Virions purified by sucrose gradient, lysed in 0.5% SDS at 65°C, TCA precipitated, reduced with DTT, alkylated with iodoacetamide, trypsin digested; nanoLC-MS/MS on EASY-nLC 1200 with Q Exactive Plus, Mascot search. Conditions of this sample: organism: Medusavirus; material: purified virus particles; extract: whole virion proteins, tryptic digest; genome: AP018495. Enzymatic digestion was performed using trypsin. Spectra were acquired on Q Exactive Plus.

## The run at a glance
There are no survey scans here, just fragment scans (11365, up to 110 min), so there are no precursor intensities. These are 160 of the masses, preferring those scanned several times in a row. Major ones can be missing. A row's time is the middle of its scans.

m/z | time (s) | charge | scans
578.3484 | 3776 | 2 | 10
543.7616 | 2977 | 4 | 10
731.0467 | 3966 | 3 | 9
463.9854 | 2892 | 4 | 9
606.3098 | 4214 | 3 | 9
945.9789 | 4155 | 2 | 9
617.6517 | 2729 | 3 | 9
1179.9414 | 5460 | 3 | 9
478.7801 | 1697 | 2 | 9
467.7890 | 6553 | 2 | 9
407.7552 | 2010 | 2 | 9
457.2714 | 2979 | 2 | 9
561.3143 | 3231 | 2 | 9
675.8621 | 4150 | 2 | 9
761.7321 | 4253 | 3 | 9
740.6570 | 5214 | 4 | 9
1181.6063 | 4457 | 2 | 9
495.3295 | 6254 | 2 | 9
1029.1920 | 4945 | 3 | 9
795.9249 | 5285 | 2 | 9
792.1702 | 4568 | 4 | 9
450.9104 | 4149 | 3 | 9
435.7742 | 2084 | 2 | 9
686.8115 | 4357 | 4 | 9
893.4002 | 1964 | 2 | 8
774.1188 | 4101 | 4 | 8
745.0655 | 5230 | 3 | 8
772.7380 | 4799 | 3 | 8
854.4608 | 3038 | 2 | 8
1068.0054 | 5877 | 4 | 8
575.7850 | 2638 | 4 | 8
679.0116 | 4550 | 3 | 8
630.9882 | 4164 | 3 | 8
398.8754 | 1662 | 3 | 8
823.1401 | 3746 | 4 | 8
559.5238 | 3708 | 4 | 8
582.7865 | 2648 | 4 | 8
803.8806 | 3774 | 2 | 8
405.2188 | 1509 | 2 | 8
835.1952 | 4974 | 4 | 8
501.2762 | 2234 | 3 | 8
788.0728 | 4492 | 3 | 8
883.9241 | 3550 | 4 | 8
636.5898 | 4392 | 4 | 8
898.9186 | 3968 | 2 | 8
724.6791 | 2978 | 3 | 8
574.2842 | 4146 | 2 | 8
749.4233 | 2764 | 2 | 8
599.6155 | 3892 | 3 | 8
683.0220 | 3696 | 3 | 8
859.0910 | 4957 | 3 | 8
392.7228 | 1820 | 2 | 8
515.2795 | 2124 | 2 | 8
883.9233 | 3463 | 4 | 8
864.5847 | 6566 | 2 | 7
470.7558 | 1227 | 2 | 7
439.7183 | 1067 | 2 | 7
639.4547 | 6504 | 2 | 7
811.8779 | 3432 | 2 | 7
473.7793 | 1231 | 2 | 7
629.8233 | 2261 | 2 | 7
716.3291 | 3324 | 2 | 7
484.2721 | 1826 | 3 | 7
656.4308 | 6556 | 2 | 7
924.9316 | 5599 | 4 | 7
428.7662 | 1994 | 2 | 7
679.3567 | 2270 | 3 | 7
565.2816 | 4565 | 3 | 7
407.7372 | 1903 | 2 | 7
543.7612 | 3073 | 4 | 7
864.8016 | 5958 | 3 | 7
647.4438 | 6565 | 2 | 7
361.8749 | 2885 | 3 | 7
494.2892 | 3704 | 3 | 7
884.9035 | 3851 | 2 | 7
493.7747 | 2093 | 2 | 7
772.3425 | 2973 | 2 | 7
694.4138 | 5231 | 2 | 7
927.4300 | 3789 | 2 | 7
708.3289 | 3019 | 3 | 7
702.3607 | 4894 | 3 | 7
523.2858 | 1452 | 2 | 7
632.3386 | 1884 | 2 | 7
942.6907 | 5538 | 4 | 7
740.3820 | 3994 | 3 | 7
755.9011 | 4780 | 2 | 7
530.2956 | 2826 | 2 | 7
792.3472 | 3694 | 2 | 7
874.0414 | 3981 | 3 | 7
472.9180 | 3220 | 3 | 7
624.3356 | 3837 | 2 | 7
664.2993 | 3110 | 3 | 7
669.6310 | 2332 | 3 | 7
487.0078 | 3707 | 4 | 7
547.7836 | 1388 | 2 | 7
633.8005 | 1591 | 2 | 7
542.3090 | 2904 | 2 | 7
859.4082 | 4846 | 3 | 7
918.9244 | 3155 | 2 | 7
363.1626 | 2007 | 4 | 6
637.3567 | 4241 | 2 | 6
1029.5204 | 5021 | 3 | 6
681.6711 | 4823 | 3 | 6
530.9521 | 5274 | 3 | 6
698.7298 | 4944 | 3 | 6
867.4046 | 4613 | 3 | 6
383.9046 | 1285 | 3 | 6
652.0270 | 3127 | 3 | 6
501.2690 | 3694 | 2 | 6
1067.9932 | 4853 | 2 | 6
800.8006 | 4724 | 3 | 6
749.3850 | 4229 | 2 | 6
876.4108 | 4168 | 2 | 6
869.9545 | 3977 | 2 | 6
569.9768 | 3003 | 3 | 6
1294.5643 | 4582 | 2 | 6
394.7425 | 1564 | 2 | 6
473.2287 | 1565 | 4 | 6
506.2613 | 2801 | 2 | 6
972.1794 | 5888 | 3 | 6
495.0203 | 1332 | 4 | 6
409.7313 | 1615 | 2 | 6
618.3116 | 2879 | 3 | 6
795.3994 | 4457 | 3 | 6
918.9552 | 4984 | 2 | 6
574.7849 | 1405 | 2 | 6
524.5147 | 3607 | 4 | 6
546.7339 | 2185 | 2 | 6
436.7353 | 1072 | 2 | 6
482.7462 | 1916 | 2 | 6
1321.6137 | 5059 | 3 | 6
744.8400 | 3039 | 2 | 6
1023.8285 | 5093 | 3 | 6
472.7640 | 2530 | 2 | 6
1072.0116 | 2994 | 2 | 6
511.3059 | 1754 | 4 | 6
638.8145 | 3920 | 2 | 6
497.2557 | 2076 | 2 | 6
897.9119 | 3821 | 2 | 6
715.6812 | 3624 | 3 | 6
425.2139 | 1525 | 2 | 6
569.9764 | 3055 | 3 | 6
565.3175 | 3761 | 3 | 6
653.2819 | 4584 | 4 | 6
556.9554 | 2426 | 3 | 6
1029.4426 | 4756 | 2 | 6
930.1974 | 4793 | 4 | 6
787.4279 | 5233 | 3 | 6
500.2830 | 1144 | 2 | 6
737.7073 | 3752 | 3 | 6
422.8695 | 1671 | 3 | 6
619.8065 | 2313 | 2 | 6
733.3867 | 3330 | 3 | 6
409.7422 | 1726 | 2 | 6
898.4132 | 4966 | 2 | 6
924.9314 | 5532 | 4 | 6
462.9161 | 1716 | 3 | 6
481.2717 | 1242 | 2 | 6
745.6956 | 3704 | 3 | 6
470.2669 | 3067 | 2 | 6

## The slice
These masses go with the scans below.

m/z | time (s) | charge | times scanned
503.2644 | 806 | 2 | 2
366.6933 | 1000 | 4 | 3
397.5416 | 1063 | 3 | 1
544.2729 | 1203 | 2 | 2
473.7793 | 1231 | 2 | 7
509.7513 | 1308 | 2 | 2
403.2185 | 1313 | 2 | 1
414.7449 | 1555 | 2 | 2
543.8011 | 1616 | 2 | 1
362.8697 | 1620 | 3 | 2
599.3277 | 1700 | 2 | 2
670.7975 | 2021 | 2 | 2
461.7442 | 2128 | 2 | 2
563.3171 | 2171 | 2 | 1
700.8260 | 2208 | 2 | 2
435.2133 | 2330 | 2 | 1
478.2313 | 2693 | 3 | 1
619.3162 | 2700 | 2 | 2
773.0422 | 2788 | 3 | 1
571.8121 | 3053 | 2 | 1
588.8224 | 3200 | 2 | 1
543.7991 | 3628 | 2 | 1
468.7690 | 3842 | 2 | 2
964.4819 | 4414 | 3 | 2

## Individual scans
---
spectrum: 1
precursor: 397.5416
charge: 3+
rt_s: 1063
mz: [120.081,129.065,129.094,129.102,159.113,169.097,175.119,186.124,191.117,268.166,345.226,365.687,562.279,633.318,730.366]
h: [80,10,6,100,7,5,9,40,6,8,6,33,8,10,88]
Plausible peptides:
#1 GAFGKPAGC[Carbamidomethyl]VAR, high, 99%
Ions assigned: 120.08 = imm. F | 129.07 = b2 | 169.10 = int PA | 175.12 = y1 | 186.12 = int GK | 345.23 = y3 | 365.69 = y7++ | 562.28 = y5 | 633.32 = y6 | 730.37 = y7

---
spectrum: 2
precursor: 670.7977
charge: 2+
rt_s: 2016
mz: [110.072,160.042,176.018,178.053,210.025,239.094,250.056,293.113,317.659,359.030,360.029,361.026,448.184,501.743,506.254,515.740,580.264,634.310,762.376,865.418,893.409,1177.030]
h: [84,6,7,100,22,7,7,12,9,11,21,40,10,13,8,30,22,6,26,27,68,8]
Plausible peptides:
#1 RMFAQQMHEY, high, 99%
Ions assigned: 110.07 = imm. H | 293.11 = y2-H2O | 317.66 = b5++ | 448.18 = y3 | 506.25 = b4 | 515.74 = b8++ | 580.26 = b9++ | 634.31 = b5 | 762.38 = b6 | 865.42 = a7 | 893.41 = b7

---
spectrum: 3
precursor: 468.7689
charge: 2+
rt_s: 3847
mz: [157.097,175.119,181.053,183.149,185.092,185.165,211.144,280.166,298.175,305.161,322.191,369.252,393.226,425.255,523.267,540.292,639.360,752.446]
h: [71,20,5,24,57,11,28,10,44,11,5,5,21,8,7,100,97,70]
Plausible peptides:
#1 SPLVFAFR, high, 99%
Ions assigned: 157.10 = a2 | 175.12 = y1 | 183.15 = int PL-CO | 185.09 = b2 | 211.14 = int PL | 280.17 = b3-H2O | 298.18 = b3 | 305.16 = y2-NH3 | 322.19 = y2 | 393.23 = y3 | 425.26 = y7++ | 523.27 = y4-NH3 | 540.29 = y4 | 639.36 = y5 | 752.45 = y6

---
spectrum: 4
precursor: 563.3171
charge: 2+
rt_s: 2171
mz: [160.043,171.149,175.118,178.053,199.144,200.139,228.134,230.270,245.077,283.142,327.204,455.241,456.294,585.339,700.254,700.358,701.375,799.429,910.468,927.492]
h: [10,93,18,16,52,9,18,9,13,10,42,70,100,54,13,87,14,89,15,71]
Plausible peptides:
#1 VVQVDEPALR, high, 99%
Ions assigned: 171.15 = a2 | 175.12 = y1 | 199.14 = b2 | 200.14 = int VQ-CO | 228.13 = int VQ | 245.08 = int DE | 327.20 = b3 | 455.24 = y8-H2O++ | 456.29 = y4 | 585.34 = y5 | 700.36 = y6 | 799.43 = y7 | 910.47 = y8-NH3 | 927.49 = y8

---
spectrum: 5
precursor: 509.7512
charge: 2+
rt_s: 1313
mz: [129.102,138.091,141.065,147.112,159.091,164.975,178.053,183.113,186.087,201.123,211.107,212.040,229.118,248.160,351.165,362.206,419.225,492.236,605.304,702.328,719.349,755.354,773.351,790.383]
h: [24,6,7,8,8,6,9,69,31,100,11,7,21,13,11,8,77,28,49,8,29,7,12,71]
Plausible peptides:
#1 EVANWGNTK, high, 99%
Ions assigned: 129.10 = y1-H2O | 147.11 = y1 | 159.09 = imm. W | 186.09 = int AN | 201.12 = a2 | 211.11 = b2-H2O | 229.12 = b2 | 248.16 = y2 | 362.21 = y3 | 419.23 = y4 | 605.30 = y5 | 702.33 = y6-NH3 | 719.35 = y6 | 773.35 = y7-NH3 | 790.38 = y7

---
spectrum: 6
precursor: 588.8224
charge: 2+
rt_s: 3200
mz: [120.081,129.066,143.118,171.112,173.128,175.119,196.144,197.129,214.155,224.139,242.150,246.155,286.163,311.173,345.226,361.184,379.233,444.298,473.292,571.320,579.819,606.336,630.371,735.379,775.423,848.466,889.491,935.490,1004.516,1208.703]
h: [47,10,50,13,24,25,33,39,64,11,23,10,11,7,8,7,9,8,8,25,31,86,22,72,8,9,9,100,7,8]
Plausible peptides:
#1 QISLEGGFVAR, high, 99%
Ions assigned: 120.08 = imm. F | 143.12 = int VA-CO | 171.11 = int VA | 175.12 = y1 | 214.16 = a2 | 224.14 = b2-H2O | 242.15 = b2 | 246.16 = y2 | 311.17 = b3-H2O | 345.23 = y3 | 571.32 = b5 | 579.82 = prec-H2O++ | 606.34 = y6 | 735.38 = y7 | 848.47 = y8 | 935.49 = y9

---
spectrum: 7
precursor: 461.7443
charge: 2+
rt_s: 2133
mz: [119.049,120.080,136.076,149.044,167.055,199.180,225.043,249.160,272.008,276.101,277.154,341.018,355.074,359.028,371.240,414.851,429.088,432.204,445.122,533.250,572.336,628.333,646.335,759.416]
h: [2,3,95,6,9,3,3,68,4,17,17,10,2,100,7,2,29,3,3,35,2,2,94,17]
Plausible peptides:
#1 YLLTRPC[Carbamidomethyl], low, 50%
#2 YILTRPC[Carbamidomethyl], low, 50%
These differ only by I and L, which have the same mass.
Ions assigned, assuming the first: 136.08 = imm. Y | 249.16 = a2 | 276.10 = y2 | 277.15 = b2 | 371.24 = int LTR | 432.20 = y3 | 533.25 = y4 | 646.34 = y5 | 759.42 = y6

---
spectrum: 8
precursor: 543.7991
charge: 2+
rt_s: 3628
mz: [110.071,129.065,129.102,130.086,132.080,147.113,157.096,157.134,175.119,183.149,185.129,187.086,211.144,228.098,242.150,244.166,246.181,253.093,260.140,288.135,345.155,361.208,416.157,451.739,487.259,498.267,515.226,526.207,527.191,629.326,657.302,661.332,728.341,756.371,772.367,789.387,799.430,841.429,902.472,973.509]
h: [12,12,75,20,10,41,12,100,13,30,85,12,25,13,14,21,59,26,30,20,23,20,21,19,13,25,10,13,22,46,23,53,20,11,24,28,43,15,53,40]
Plausible peptides:
#1 IALQYHDVK, high, 99%
Ions assigned: 110.07 = imm. H | 129.10 = y1-H2O | 130.09 = y1-NH3 | 147.11 = y1 | 157.13 = a2 | 185.13 = b2 | 242.15 = int LQ | 246.18 = y2 | 253.09 = int HD | 361.21 = y3 | 416.16 = int YHD | 451.74 = y7++ | 487.26 = y8++ | 498.27 = y4 | 515.23 = int YHDV | 661.33 = y5 | 772.37 = y6-NH3 | 789.39 = y6 | 902.47 = y7 | 973.51 = y8

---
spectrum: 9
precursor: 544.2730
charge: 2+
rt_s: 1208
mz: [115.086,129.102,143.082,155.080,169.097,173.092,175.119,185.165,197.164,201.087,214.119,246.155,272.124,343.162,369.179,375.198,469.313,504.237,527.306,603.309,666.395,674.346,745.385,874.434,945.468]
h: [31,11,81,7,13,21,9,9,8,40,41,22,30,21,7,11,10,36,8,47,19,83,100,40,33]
Plausible peptides:
#1 AAAEAAVEEAR, high, 99%
Ions assigned: 115.09 = a2 | 143.08 = b2 | 173.09 = int AE-CO | 175.12 = y1 | 201.09 = int AE | 214.12 = b3 | 246.16 = y2 | 272.12 = int AAE | 343.16 = b4 | 375.20 = y3 | 504.24 = y4 | 603.31 = y5 | 674.35 = y6 | 745.39 = y7 | 874.43 = y8 | 945.47 = y9

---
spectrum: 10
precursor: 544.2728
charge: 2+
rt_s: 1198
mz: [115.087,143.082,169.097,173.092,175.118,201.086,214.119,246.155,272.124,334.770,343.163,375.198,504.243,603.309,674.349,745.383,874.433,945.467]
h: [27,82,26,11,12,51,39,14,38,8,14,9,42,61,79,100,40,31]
Same precursor as scan 9 and at about the same time. Recurring here: scan 9's y2, y3, y4, y5, y6, y7, y8 and y9.
Plausible peptides:
#1 AAAEAAVEEAR, high, 99%
Ions assigned: 115.09 = a2 | 143.08 = b2 | 173.09 = int AE-CO | 175.12 = y1 | 201.09 = int AE | 214.12 = b3 | 246.16 = y2 | 272.12 = int AAE | 343.16 = b4 | 375.20 = y3 | 504.24 = y4 | 603.31 = y5 | 674.35 = y6 | 745.38 = y7 | 874.43 = y8 | 945.47 = y9

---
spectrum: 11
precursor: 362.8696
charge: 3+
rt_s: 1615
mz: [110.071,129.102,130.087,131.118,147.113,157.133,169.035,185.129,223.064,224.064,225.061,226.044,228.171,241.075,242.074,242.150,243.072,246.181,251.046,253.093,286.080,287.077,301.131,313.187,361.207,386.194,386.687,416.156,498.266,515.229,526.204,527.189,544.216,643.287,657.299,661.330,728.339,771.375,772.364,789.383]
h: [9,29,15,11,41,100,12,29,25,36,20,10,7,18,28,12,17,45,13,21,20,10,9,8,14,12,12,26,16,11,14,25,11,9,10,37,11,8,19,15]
The same neutral mass as scan 8, at another charge, but 34 min earlier. Recurring here: that scan's b2, y1, y2, y3, y4, y5 and y6.
Plausible peptides:
#1 IALQYHDVK, high, 99%
Ions assigned: 110.07 = imm. H | 129.10 = y1-H2O | 130.09 = y1-NH3 | 147.11 = y1 | 157.13 = a2 | 185.13 = b2 | 228.17 = y2-H2O | 242.15 = int LQ | 246.18 = y2 | 253.09 = int HD | 301.13 = int YH | 313.19 = int ALQ | 361.21 = y3 | 386.19 = y6-H2O++ | 386.69 = y6-NH3++ | 416.16 = int YHD | 498.27 = y4 | 544.22 = int QYHD | 661.33 = y5 | 771.38 = y6-H2O | 772.36 = y6-NH3 | 789.38 = y6

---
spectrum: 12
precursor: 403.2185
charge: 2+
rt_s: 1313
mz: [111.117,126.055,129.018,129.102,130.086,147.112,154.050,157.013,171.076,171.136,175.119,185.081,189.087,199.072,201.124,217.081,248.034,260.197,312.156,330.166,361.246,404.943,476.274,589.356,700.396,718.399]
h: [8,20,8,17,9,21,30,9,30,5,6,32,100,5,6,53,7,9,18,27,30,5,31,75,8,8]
Plausible peptides:
#1 SEIESLK, low, 55%
#2 SEIDTLK, very low, 20%
More than one sequence is compatible with the scan.
Ions assigned, assuming the first: 129.10 = y1-H2O | 130.09 = y1-NH3 | 147.11 = y1 | 189.09 = a2 | 199.07 = b2-H2O | 201.12 = int SL | 217.08 = b2 | 260.20 = y2 | 312.16 = b3-H2O | 330.17 = b3 | 476.27 = y4 | 589.36 = y5 | 718.40 = y6

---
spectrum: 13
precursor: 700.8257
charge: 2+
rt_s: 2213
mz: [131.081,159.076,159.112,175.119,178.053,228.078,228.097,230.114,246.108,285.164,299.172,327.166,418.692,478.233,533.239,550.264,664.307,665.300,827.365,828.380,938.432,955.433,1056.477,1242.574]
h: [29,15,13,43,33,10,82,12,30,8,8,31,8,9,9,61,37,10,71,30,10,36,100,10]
Plausible peptides:
#1 SASVTQYNPYDR, high, 99%
Ions assigned: 131.08 = a2 | 159.08 = b2 | 175.12 = y1 | 228.10 = b3-H2O | 230.11 = int TQ | 246.11 = b3 | 327.17 = b4-H2O | 533.24 = y4-NH3 | 550.26 = y4 | 664.31 = y5 | 827.37 = y6 | 955.43 = y7 | 1056.48 = y8 | 1242.57 = y10

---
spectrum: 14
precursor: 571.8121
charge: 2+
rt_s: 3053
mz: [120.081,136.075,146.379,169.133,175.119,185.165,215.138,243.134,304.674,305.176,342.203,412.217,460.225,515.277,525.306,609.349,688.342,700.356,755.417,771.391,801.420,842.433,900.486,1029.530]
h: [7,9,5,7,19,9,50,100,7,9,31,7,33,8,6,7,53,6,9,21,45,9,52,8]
Plausible peptides:
#1 IEVLDLGNNR, high, 99%
Ions assigned: 175.12 = y1 | 215.14 = a2 | 243.13 = b2 | 342.20 = b3 | 460.23 = y4 | 688.34 = y6 | 801.42 = y7 | 900.49 = y8 | 1029.53 = y9

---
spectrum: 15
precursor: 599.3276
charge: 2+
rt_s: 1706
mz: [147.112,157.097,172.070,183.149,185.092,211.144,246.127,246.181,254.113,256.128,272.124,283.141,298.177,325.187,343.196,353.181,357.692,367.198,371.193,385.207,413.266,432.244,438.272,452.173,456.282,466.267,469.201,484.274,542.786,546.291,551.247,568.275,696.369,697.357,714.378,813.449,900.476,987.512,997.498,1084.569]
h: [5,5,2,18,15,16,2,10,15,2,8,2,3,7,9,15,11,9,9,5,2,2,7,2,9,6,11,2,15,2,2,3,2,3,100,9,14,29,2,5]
Plausible peptides:
#1 LPSSVPANGEVK, high, 99%
Ions assigned: 147.11 = y1 | 157.10 = int PS-CO | 172.07 = int NG | 183.15 = a2 | 185.09 = int PS | 211.14 = b2 | 246.18 = y2 | 254.11 = int PSS-H2O | 272.12 = int PSS | 283.14 = int PAN | 298.18 = b3 | 357.69 = y7++ | 367.20 = b4-H2O | 371.19 = int PSSV | 385.21 = b4 | 432.24 = y4 | 456.28 = a5 | 466.27 = b5-H2O | 469.20 = int PANGE | 484.27 = b5 | 542.79 = y11++ | 546.29 = y5 | 568.28 = int PANGEV | 696.37 = y7-H2O | 697.36 = y7-NH3 | 714.38 = y7 | 813.45 = y8 | 900.48 = y9 | 987.51 = y10 | 1084.57 = y11

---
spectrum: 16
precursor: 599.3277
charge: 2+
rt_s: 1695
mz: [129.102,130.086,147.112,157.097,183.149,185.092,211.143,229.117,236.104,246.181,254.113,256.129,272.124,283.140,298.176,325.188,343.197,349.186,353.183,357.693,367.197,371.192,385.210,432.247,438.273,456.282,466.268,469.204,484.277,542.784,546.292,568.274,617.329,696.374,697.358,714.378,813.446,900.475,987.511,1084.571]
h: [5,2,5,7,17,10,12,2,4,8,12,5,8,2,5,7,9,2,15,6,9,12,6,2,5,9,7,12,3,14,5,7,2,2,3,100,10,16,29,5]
Same precursor as scan 15 and at about the same time. The peaks in common include scan 15's y5, y7, y7++, y8, y9, y10, y11 and y11++.
Plausible peptides:
#1 LPSSVPANGEVK, high, 99%
Ions assigned: 129.10 = y1-H2O | 130.09 = y1-NH3 | 147.11 = y1 | 157.10 = int PS-CO | 183.15 = a2 | 185.09 = int PS | 211.14 = b2 | 229.12 = int EV | 246.18 = y2 | 254.11 = int PSS-H2O | 272.12 = int PSS | 283.14 = int PAN | 298.18 = b3 | 357.69 = y7++ | 367.20 = b4-H2O | 371.19 = int PSSV | 385.21 = b4 | 432.25 = y4 | 456.28 = a5 | 466.27 = b5-H2O | 469.20 = int PANGE | 484.28 = b5 | 542.78 = y11++ | 546.29 = y5 | 568.27 = int PANGEV | 617.33 = y6 | 696.37 = y7-H2O | 697.36 = y7-NH3 | 714.38 = y7 | 813.45 = y8 | 900.48 = y9 | 987.51 = y10 | 1084.57 = y11

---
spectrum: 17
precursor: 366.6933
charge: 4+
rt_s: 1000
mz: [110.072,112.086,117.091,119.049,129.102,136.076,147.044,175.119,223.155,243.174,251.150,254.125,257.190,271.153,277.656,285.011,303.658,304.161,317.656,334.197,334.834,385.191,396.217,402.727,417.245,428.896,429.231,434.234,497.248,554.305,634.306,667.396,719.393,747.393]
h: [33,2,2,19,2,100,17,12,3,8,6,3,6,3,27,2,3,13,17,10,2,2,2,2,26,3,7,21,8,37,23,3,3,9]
Plausible peptides:
#1 YNRPEHIHIER, high, 99%
Ions assigned: 110.07 = imm. H | 112.09 = imm. R-NH3 | 136.08 = imm. Y | 175.12 = y1 | 223.16 = int HI-CO | 251.15 = int HI | 271.15 = int NR | 277.66 = y4++ | 304.16 = y2 | 334.20 = y5++ | 396.22 = y9+++ | 402.73 = y6++ | 417.25 = y3 | 434.23 = y10+++ | 497.25 = int NRPE | 554.31 = y4

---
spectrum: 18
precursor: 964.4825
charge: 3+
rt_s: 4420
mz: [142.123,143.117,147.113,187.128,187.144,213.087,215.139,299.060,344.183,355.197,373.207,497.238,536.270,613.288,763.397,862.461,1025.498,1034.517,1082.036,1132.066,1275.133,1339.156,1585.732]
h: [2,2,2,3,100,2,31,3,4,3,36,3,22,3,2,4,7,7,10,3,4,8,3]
Plausible peptides:
#1 TIETANVIISTYHDDALGDVQVYPEK, fairly high, 90%
Ions assigned: 147.11 = y1 | 187.14 = a2 | 215.14 = b2 | 344.18 = b3 | 355.20 = y3-H2O | 373.21 = y3 | 536.27 = y4 | 613.29 = b6-NH3 | 763.40 = y6 | 862.46 = y7 | 1025.50 = y18++ | 1034.52 = y9 | 1082.04 = y19++ | 1339.16 = y24++ | 1585.73 = y14

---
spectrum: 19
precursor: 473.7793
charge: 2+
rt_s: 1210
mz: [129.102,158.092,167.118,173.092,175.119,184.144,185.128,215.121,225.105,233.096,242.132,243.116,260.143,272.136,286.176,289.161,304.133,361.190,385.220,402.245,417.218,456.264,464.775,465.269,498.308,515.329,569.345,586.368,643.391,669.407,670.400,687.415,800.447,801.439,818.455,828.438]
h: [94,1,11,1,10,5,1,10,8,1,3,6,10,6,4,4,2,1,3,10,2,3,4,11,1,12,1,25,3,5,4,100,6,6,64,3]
Plausible peptides: unidentified

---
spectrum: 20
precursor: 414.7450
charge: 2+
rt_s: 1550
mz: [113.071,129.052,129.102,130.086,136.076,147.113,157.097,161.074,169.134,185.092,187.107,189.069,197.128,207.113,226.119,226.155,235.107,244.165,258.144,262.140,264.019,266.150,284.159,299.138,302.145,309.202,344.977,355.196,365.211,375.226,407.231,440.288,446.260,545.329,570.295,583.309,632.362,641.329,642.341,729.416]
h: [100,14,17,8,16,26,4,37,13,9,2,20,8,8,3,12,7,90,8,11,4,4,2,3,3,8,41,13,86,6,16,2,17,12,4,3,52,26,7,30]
Plausible peptides:
#1 VPSVAIDK, high, 99%
Ions assigned: 129.10 = y1-H2O | 130.09 = y1-NH3 | 147.11 = y1 | 169.13 = a2 | 197.13 = b2 | 258.14 = int SVA | 262.14 = y2 | 266.15 = b3-H2O | 284.16 = b3 | 355.20 = int PSVA | 365.21 = y7++ | 375.23 = y3 | 446.26 = y4 | 545.33 = y5 | 583.31 = int PSVAID | 632.36 = y6 | 729.42 = y7

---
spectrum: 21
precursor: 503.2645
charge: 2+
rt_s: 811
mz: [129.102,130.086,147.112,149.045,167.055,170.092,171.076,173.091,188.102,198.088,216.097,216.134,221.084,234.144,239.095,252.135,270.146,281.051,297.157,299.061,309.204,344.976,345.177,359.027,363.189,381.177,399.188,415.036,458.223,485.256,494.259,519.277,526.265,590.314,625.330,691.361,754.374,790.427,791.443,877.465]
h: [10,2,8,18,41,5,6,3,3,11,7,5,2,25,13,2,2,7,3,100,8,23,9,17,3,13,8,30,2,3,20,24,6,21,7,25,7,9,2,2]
Plausible peptides:
#1 QSVTAGVESK, high, 99%
Ions assigned: 129.10 = y1-H2O | 130.09 = y1-NH3 | 147.11 = y1 | 188.10 = a2 | 198.09 = b2-H2O | 216.10 = b2 | 216.13 = y2-H2O | 234.14 = y2 | 297.16 = b3-H2O | 345.18 = y3-H2O | 363.19 = y3 | 399.19 = b4-NH3 | 494.26 = prec-H2O++ | 519.28 = y5 | 526.27 = b6-H2O | 590.31 = y6 | 625.33 = b7-H2O | 691.36 = y7 | 754.37 = b8-H2O | 790.43 = y8 | 877.47 = y9

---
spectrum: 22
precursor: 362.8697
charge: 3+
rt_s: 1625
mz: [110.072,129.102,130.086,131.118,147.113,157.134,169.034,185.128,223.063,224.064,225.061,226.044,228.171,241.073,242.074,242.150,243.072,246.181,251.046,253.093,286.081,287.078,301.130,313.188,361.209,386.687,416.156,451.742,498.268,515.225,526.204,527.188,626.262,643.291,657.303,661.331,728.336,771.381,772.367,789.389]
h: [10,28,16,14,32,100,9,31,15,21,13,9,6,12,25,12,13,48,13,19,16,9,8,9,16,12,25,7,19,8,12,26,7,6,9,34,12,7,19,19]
Same precursor as scan 11 and at about the same time. Shared peaks include that scan's b2, y1, y2, y3, y4, y5 and y6.
Plausible peptides:
#1 IALQYHDVK, high, 99%
Ions assigned: 110.07 = imm. H | 129.10 = y1-H2O | 130.09 = y1-NH3 | 147.11 = y1 | 157.13 = a2 | 185.13 = b2 | 228.17 = y2-H2O | 242.15 = int LQ | 246.18 = y2 | 253.09 = int HD | 301.13 = int YH | 313.19 = int ALQ | 361.21 = y3 | 386.69 = y6-NH3++ | 416.16 = int YHD | 451.74 = y7++ | 498.27 = y4 | 515.23 = int YHDV | 661.33 = y5 | 771.38 = y6-H2O | 772.37 = y6-NH3 | 789.39 = y6

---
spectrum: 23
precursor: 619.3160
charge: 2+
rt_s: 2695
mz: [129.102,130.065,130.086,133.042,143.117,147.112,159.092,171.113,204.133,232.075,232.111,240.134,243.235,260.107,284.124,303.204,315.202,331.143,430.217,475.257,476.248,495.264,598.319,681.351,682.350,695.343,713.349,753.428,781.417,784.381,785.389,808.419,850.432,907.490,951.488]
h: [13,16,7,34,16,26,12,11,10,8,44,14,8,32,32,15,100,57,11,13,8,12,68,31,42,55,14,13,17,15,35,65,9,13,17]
Plausible peptides:
#1 VAC[Carbamidomethyl]VLGYGDVGK, high, 99%
Ions assigned: 129.10 = y1-H2O | 130.09 = y1-NH3 | 133.04 = imm. C(cam) | 143.12 = a2 | 147.11 = y1 | 171.11 = b2 | 204.13 = y2 | 303.20 = y3 | 331.14 = b3 | 430.22 = b4 | 475.26 = y5 | 695.34 = y7 | 808.42 = y8 | 907.49 = y9

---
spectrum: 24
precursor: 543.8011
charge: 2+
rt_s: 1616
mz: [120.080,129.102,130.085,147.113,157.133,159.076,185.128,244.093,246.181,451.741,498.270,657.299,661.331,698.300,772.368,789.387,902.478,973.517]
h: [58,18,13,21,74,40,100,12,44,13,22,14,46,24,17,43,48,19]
The same neutral mass as scan 22, in a different charge state and at about the same time. The peaks in common include that scan's b2, y1, y2, y4, y5, y6 and y7++.
Plausible peptides:
#1 IALQYHDVK, high, 99%
Ions assigned: 129.10 = y1-H2O | 130.09 = y1-NH3 | 147.11 = y1 | 157.13 = a2 | 185.13 = b2 | 246.18 = y2 | 451.74 = y7++ | 498.27 = y4 | 661.33 = y5 | 772.37 = y6-NH3 | 789.39 = y6 | 902.48 = y7 | 973.52 = y8

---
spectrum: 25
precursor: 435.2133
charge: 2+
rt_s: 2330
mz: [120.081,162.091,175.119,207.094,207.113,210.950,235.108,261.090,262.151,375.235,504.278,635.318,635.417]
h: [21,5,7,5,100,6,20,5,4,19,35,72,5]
Plausible peptides:
#1 SFMEISR, fairly high, 95%
Ions assigned: 120.08 = imm. F | 175.12 = y1 | 207.11 = a2 | 235.11 = b2 | 261.09 = int ME | 262.15 = y2 | 375.24 = y3 | 504.28 = y4 | 635.32 = y5

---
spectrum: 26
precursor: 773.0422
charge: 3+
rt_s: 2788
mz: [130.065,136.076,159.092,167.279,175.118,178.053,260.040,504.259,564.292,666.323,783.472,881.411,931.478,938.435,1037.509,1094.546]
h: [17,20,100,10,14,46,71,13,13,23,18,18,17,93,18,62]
Plausible peptides:
#1 AAVQGHPAAQYWVGSQYAQER, fairly high, 90%
Ions assigned: 136.08 = imm. Y | 159.09 = imm. W | 175.12 = y1 | 564.29 = b6 | 666.32 = y5 | 881.41 = y7 | 931.48 = b10 | 938.44 = y8 | 1037.51 = y9 | 1094.55 = b11

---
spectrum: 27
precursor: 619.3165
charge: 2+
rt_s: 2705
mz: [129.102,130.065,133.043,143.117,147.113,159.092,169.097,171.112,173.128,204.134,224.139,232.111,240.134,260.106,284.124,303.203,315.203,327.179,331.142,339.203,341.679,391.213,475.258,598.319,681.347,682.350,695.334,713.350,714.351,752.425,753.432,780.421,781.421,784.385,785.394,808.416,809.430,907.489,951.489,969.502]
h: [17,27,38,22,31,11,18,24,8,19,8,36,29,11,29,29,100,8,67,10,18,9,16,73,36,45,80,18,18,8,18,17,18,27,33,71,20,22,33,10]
Same precursor as scan 23 and at about the same time. The peaks in common include that scan's b2, b3, y1, y2, y3, y7, y8 and y9.
Plausible peptides:
#1 VAC[Carbamidomethyl]VLGYGDVGK, high, 99%
Ions assigned: 129.10 = y1-H2O | 133.04 = imm. C(cam) | 143.12 = a2 | 147.11 = y1 | 171.11 = b2 | 204.13 = y2 | 303.20 = y3 | 331.14 = b3 | 695.33 = y7 | 808.42 = y8 | 907.49 = y9

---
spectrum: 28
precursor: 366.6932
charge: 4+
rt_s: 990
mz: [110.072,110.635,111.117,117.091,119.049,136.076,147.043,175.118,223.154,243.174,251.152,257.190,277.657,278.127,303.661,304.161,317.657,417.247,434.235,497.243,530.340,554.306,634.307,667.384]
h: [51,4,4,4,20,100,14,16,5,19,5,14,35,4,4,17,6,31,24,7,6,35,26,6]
Same precursor as scan 17 and at about the same time. The peaks in common include that scan's y1, y2, y3, y4, y4++ and y10+++.
Plausible peptides:
#1 YNRPEHIHIER, high, 99%
Ions assigned: 110.07 = imm. H | 136.08 = imm. Y | 175.12 = y1 | 223.15 = int HI-CO | 251.15 = int HI | 277.66 = y4++ | 304.16 = y2 | 417.25 = y3 | 434.24 = y10+++ | 554.31 = y4 | 667.38 = y5

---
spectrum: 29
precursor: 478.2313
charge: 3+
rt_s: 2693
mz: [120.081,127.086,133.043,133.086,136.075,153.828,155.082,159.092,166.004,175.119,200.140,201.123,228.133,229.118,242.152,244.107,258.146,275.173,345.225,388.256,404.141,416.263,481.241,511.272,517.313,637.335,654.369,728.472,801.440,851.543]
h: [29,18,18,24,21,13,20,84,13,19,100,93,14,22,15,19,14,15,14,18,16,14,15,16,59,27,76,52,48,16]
Plausible peptides:
#1 VEGWC[Carbamidomethyl]FHTAAVR, high, 99%
Ions assigned: 120.08 = imm. F | 133.04 = imm. C(cam) | 159.09 = imm. W | 175.12 = y1 | 201.12 = a2 | 229.12 = b2 | 242.15 = int AAV | 244.11 = int GW | 258.15 = a3 | 345.23 = y3 | 404.14 = int GWC[Carbamidomethyl] | 416.26 = y4 | 481.24 = y8++ | 517.31 = y5 | 637.34 = y6-NH3 | 654.37 = y6 | 801.44 = y7

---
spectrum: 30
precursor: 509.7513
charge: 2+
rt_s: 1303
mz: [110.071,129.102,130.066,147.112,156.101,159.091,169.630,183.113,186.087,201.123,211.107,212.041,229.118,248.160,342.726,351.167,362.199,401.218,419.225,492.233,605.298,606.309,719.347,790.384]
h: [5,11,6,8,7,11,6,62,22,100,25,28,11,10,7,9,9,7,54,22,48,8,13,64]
Same precursor as scan 5 and at about the same time. The peaks in common include scan 5's b2, y1, y2, y3, y4, y5, y6 and y7.
Plausible peptides:
#1 EVANWGNTK, high, 99%
Ions assigned: 129.10 = y1-H2O | 147.11 = y1 | 159.09 = imm. W | 186.09 = int AN | 201.12 = a2 | 211.11 = b2-H2O | 229.12 = b2 | 248.16 = y2 | 351.17 = y6-H2O++ | 362.20 = y3 | 401.22 = y4-H2O | 419.23 = y4 | 605.30 = y5 | 719.35 = y6 | 790.38 = y7

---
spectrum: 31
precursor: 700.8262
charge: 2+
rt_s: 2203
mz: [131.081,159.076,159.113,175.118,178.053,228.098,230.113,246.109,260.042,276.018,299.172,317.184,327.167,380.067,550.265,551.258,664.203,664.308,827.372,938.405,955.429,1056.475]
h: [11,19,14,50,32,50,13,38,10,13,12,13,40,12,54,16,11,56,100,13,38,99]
The same precursor as scan 13 and at about the same time. Recurring here: scan 13's b2, b3, y1, y4, y5, y6, y7 and y8.
Plausible peptides:
#1 SASVTQYNPYDR, high, 99%
Ions assigned: 131.08 = a2 | 159.08 = b2 | 175.12 = y1 | 228.10 = b3-H2O | 230.11 = int TQ | 246.11 = b3 | 327.17 = b4-H2O | 550.27 = y4 | 664.31 = y5 | 827.37 = y6 | 938.41 = y7-NH3 | 955.43 = y7 | 1056.48 = y8

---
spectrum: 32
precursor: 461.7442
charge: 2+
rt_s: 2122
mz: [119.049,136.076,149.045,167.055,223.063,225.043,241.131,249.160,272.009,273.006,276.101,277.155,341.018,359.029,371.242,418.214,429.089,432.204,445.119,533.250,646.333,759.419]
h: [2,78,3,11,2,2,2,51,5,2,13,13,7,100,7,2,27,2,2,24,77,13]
Plausible peptides:
#1 YLLTRPC[Carbamidomethyl], low, 50%
#2 YILTRPC[Carbamidomethyl], low, 50%
These differ only by I and L, which have the same mass.
Ions assigned, assuming the first: 136.08 = imm. Y | 249.16 = a2 | 276.10 = y2 | 277.16 = b2 | 371.24 = int LTR | 432.20 = y3 | 533.25 = y4 | 646.33 = y5 | 759.42 = y6

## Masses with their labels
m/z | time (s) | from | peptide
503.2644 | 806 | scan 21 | QSVTAGVESK
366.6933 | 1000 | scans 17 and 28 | YNRPEHIHIER
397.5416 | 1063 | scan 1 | GAFGKPAGC[Carbamidomethyl]VAR
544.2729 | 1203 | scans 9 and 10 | AAAEAAVEEAR
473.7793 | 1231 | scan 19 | unknown
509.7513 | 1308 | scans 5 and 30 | EVANWGNTK
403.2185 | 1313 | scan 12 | SEIESLK (uncertain)
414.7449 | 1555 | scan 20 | VPSVAIDK
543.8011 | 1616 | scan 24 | IALQYHDVK
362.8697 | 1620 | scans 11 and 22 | IALQYHDVK
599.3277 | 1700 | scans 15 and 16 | LPSSVPANGEVK
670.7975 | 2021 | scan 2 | RMFAQQMHEY
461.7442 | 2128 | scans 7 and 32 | YLLTRPC[Carbamidomethyl] (I or L uncertain)
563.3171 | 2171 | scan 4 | VVQVDEPALR
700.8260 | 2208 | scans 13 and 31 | SASVTQYNPYDR
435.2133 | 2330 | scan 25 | SFMEISR
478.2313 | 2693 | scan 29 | VEGWC[Carbamidomethyl]FHTAAVR
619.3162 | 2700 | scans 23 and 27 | VAC[Carbamidomethyl]VLGYGDVGK
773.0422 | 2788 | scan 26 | AAVQGHPAAQYWVGSQYAQER
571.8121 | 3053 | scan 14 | IEVLDLGNNR
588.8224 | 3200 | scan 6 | QISLEGGFVAR
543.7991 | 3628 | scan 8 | IALQYHDVK
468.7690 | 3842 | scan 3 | SPLVFAFR
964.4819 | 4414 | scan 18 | TIETANVIISTYHDDALGDVQVYPEK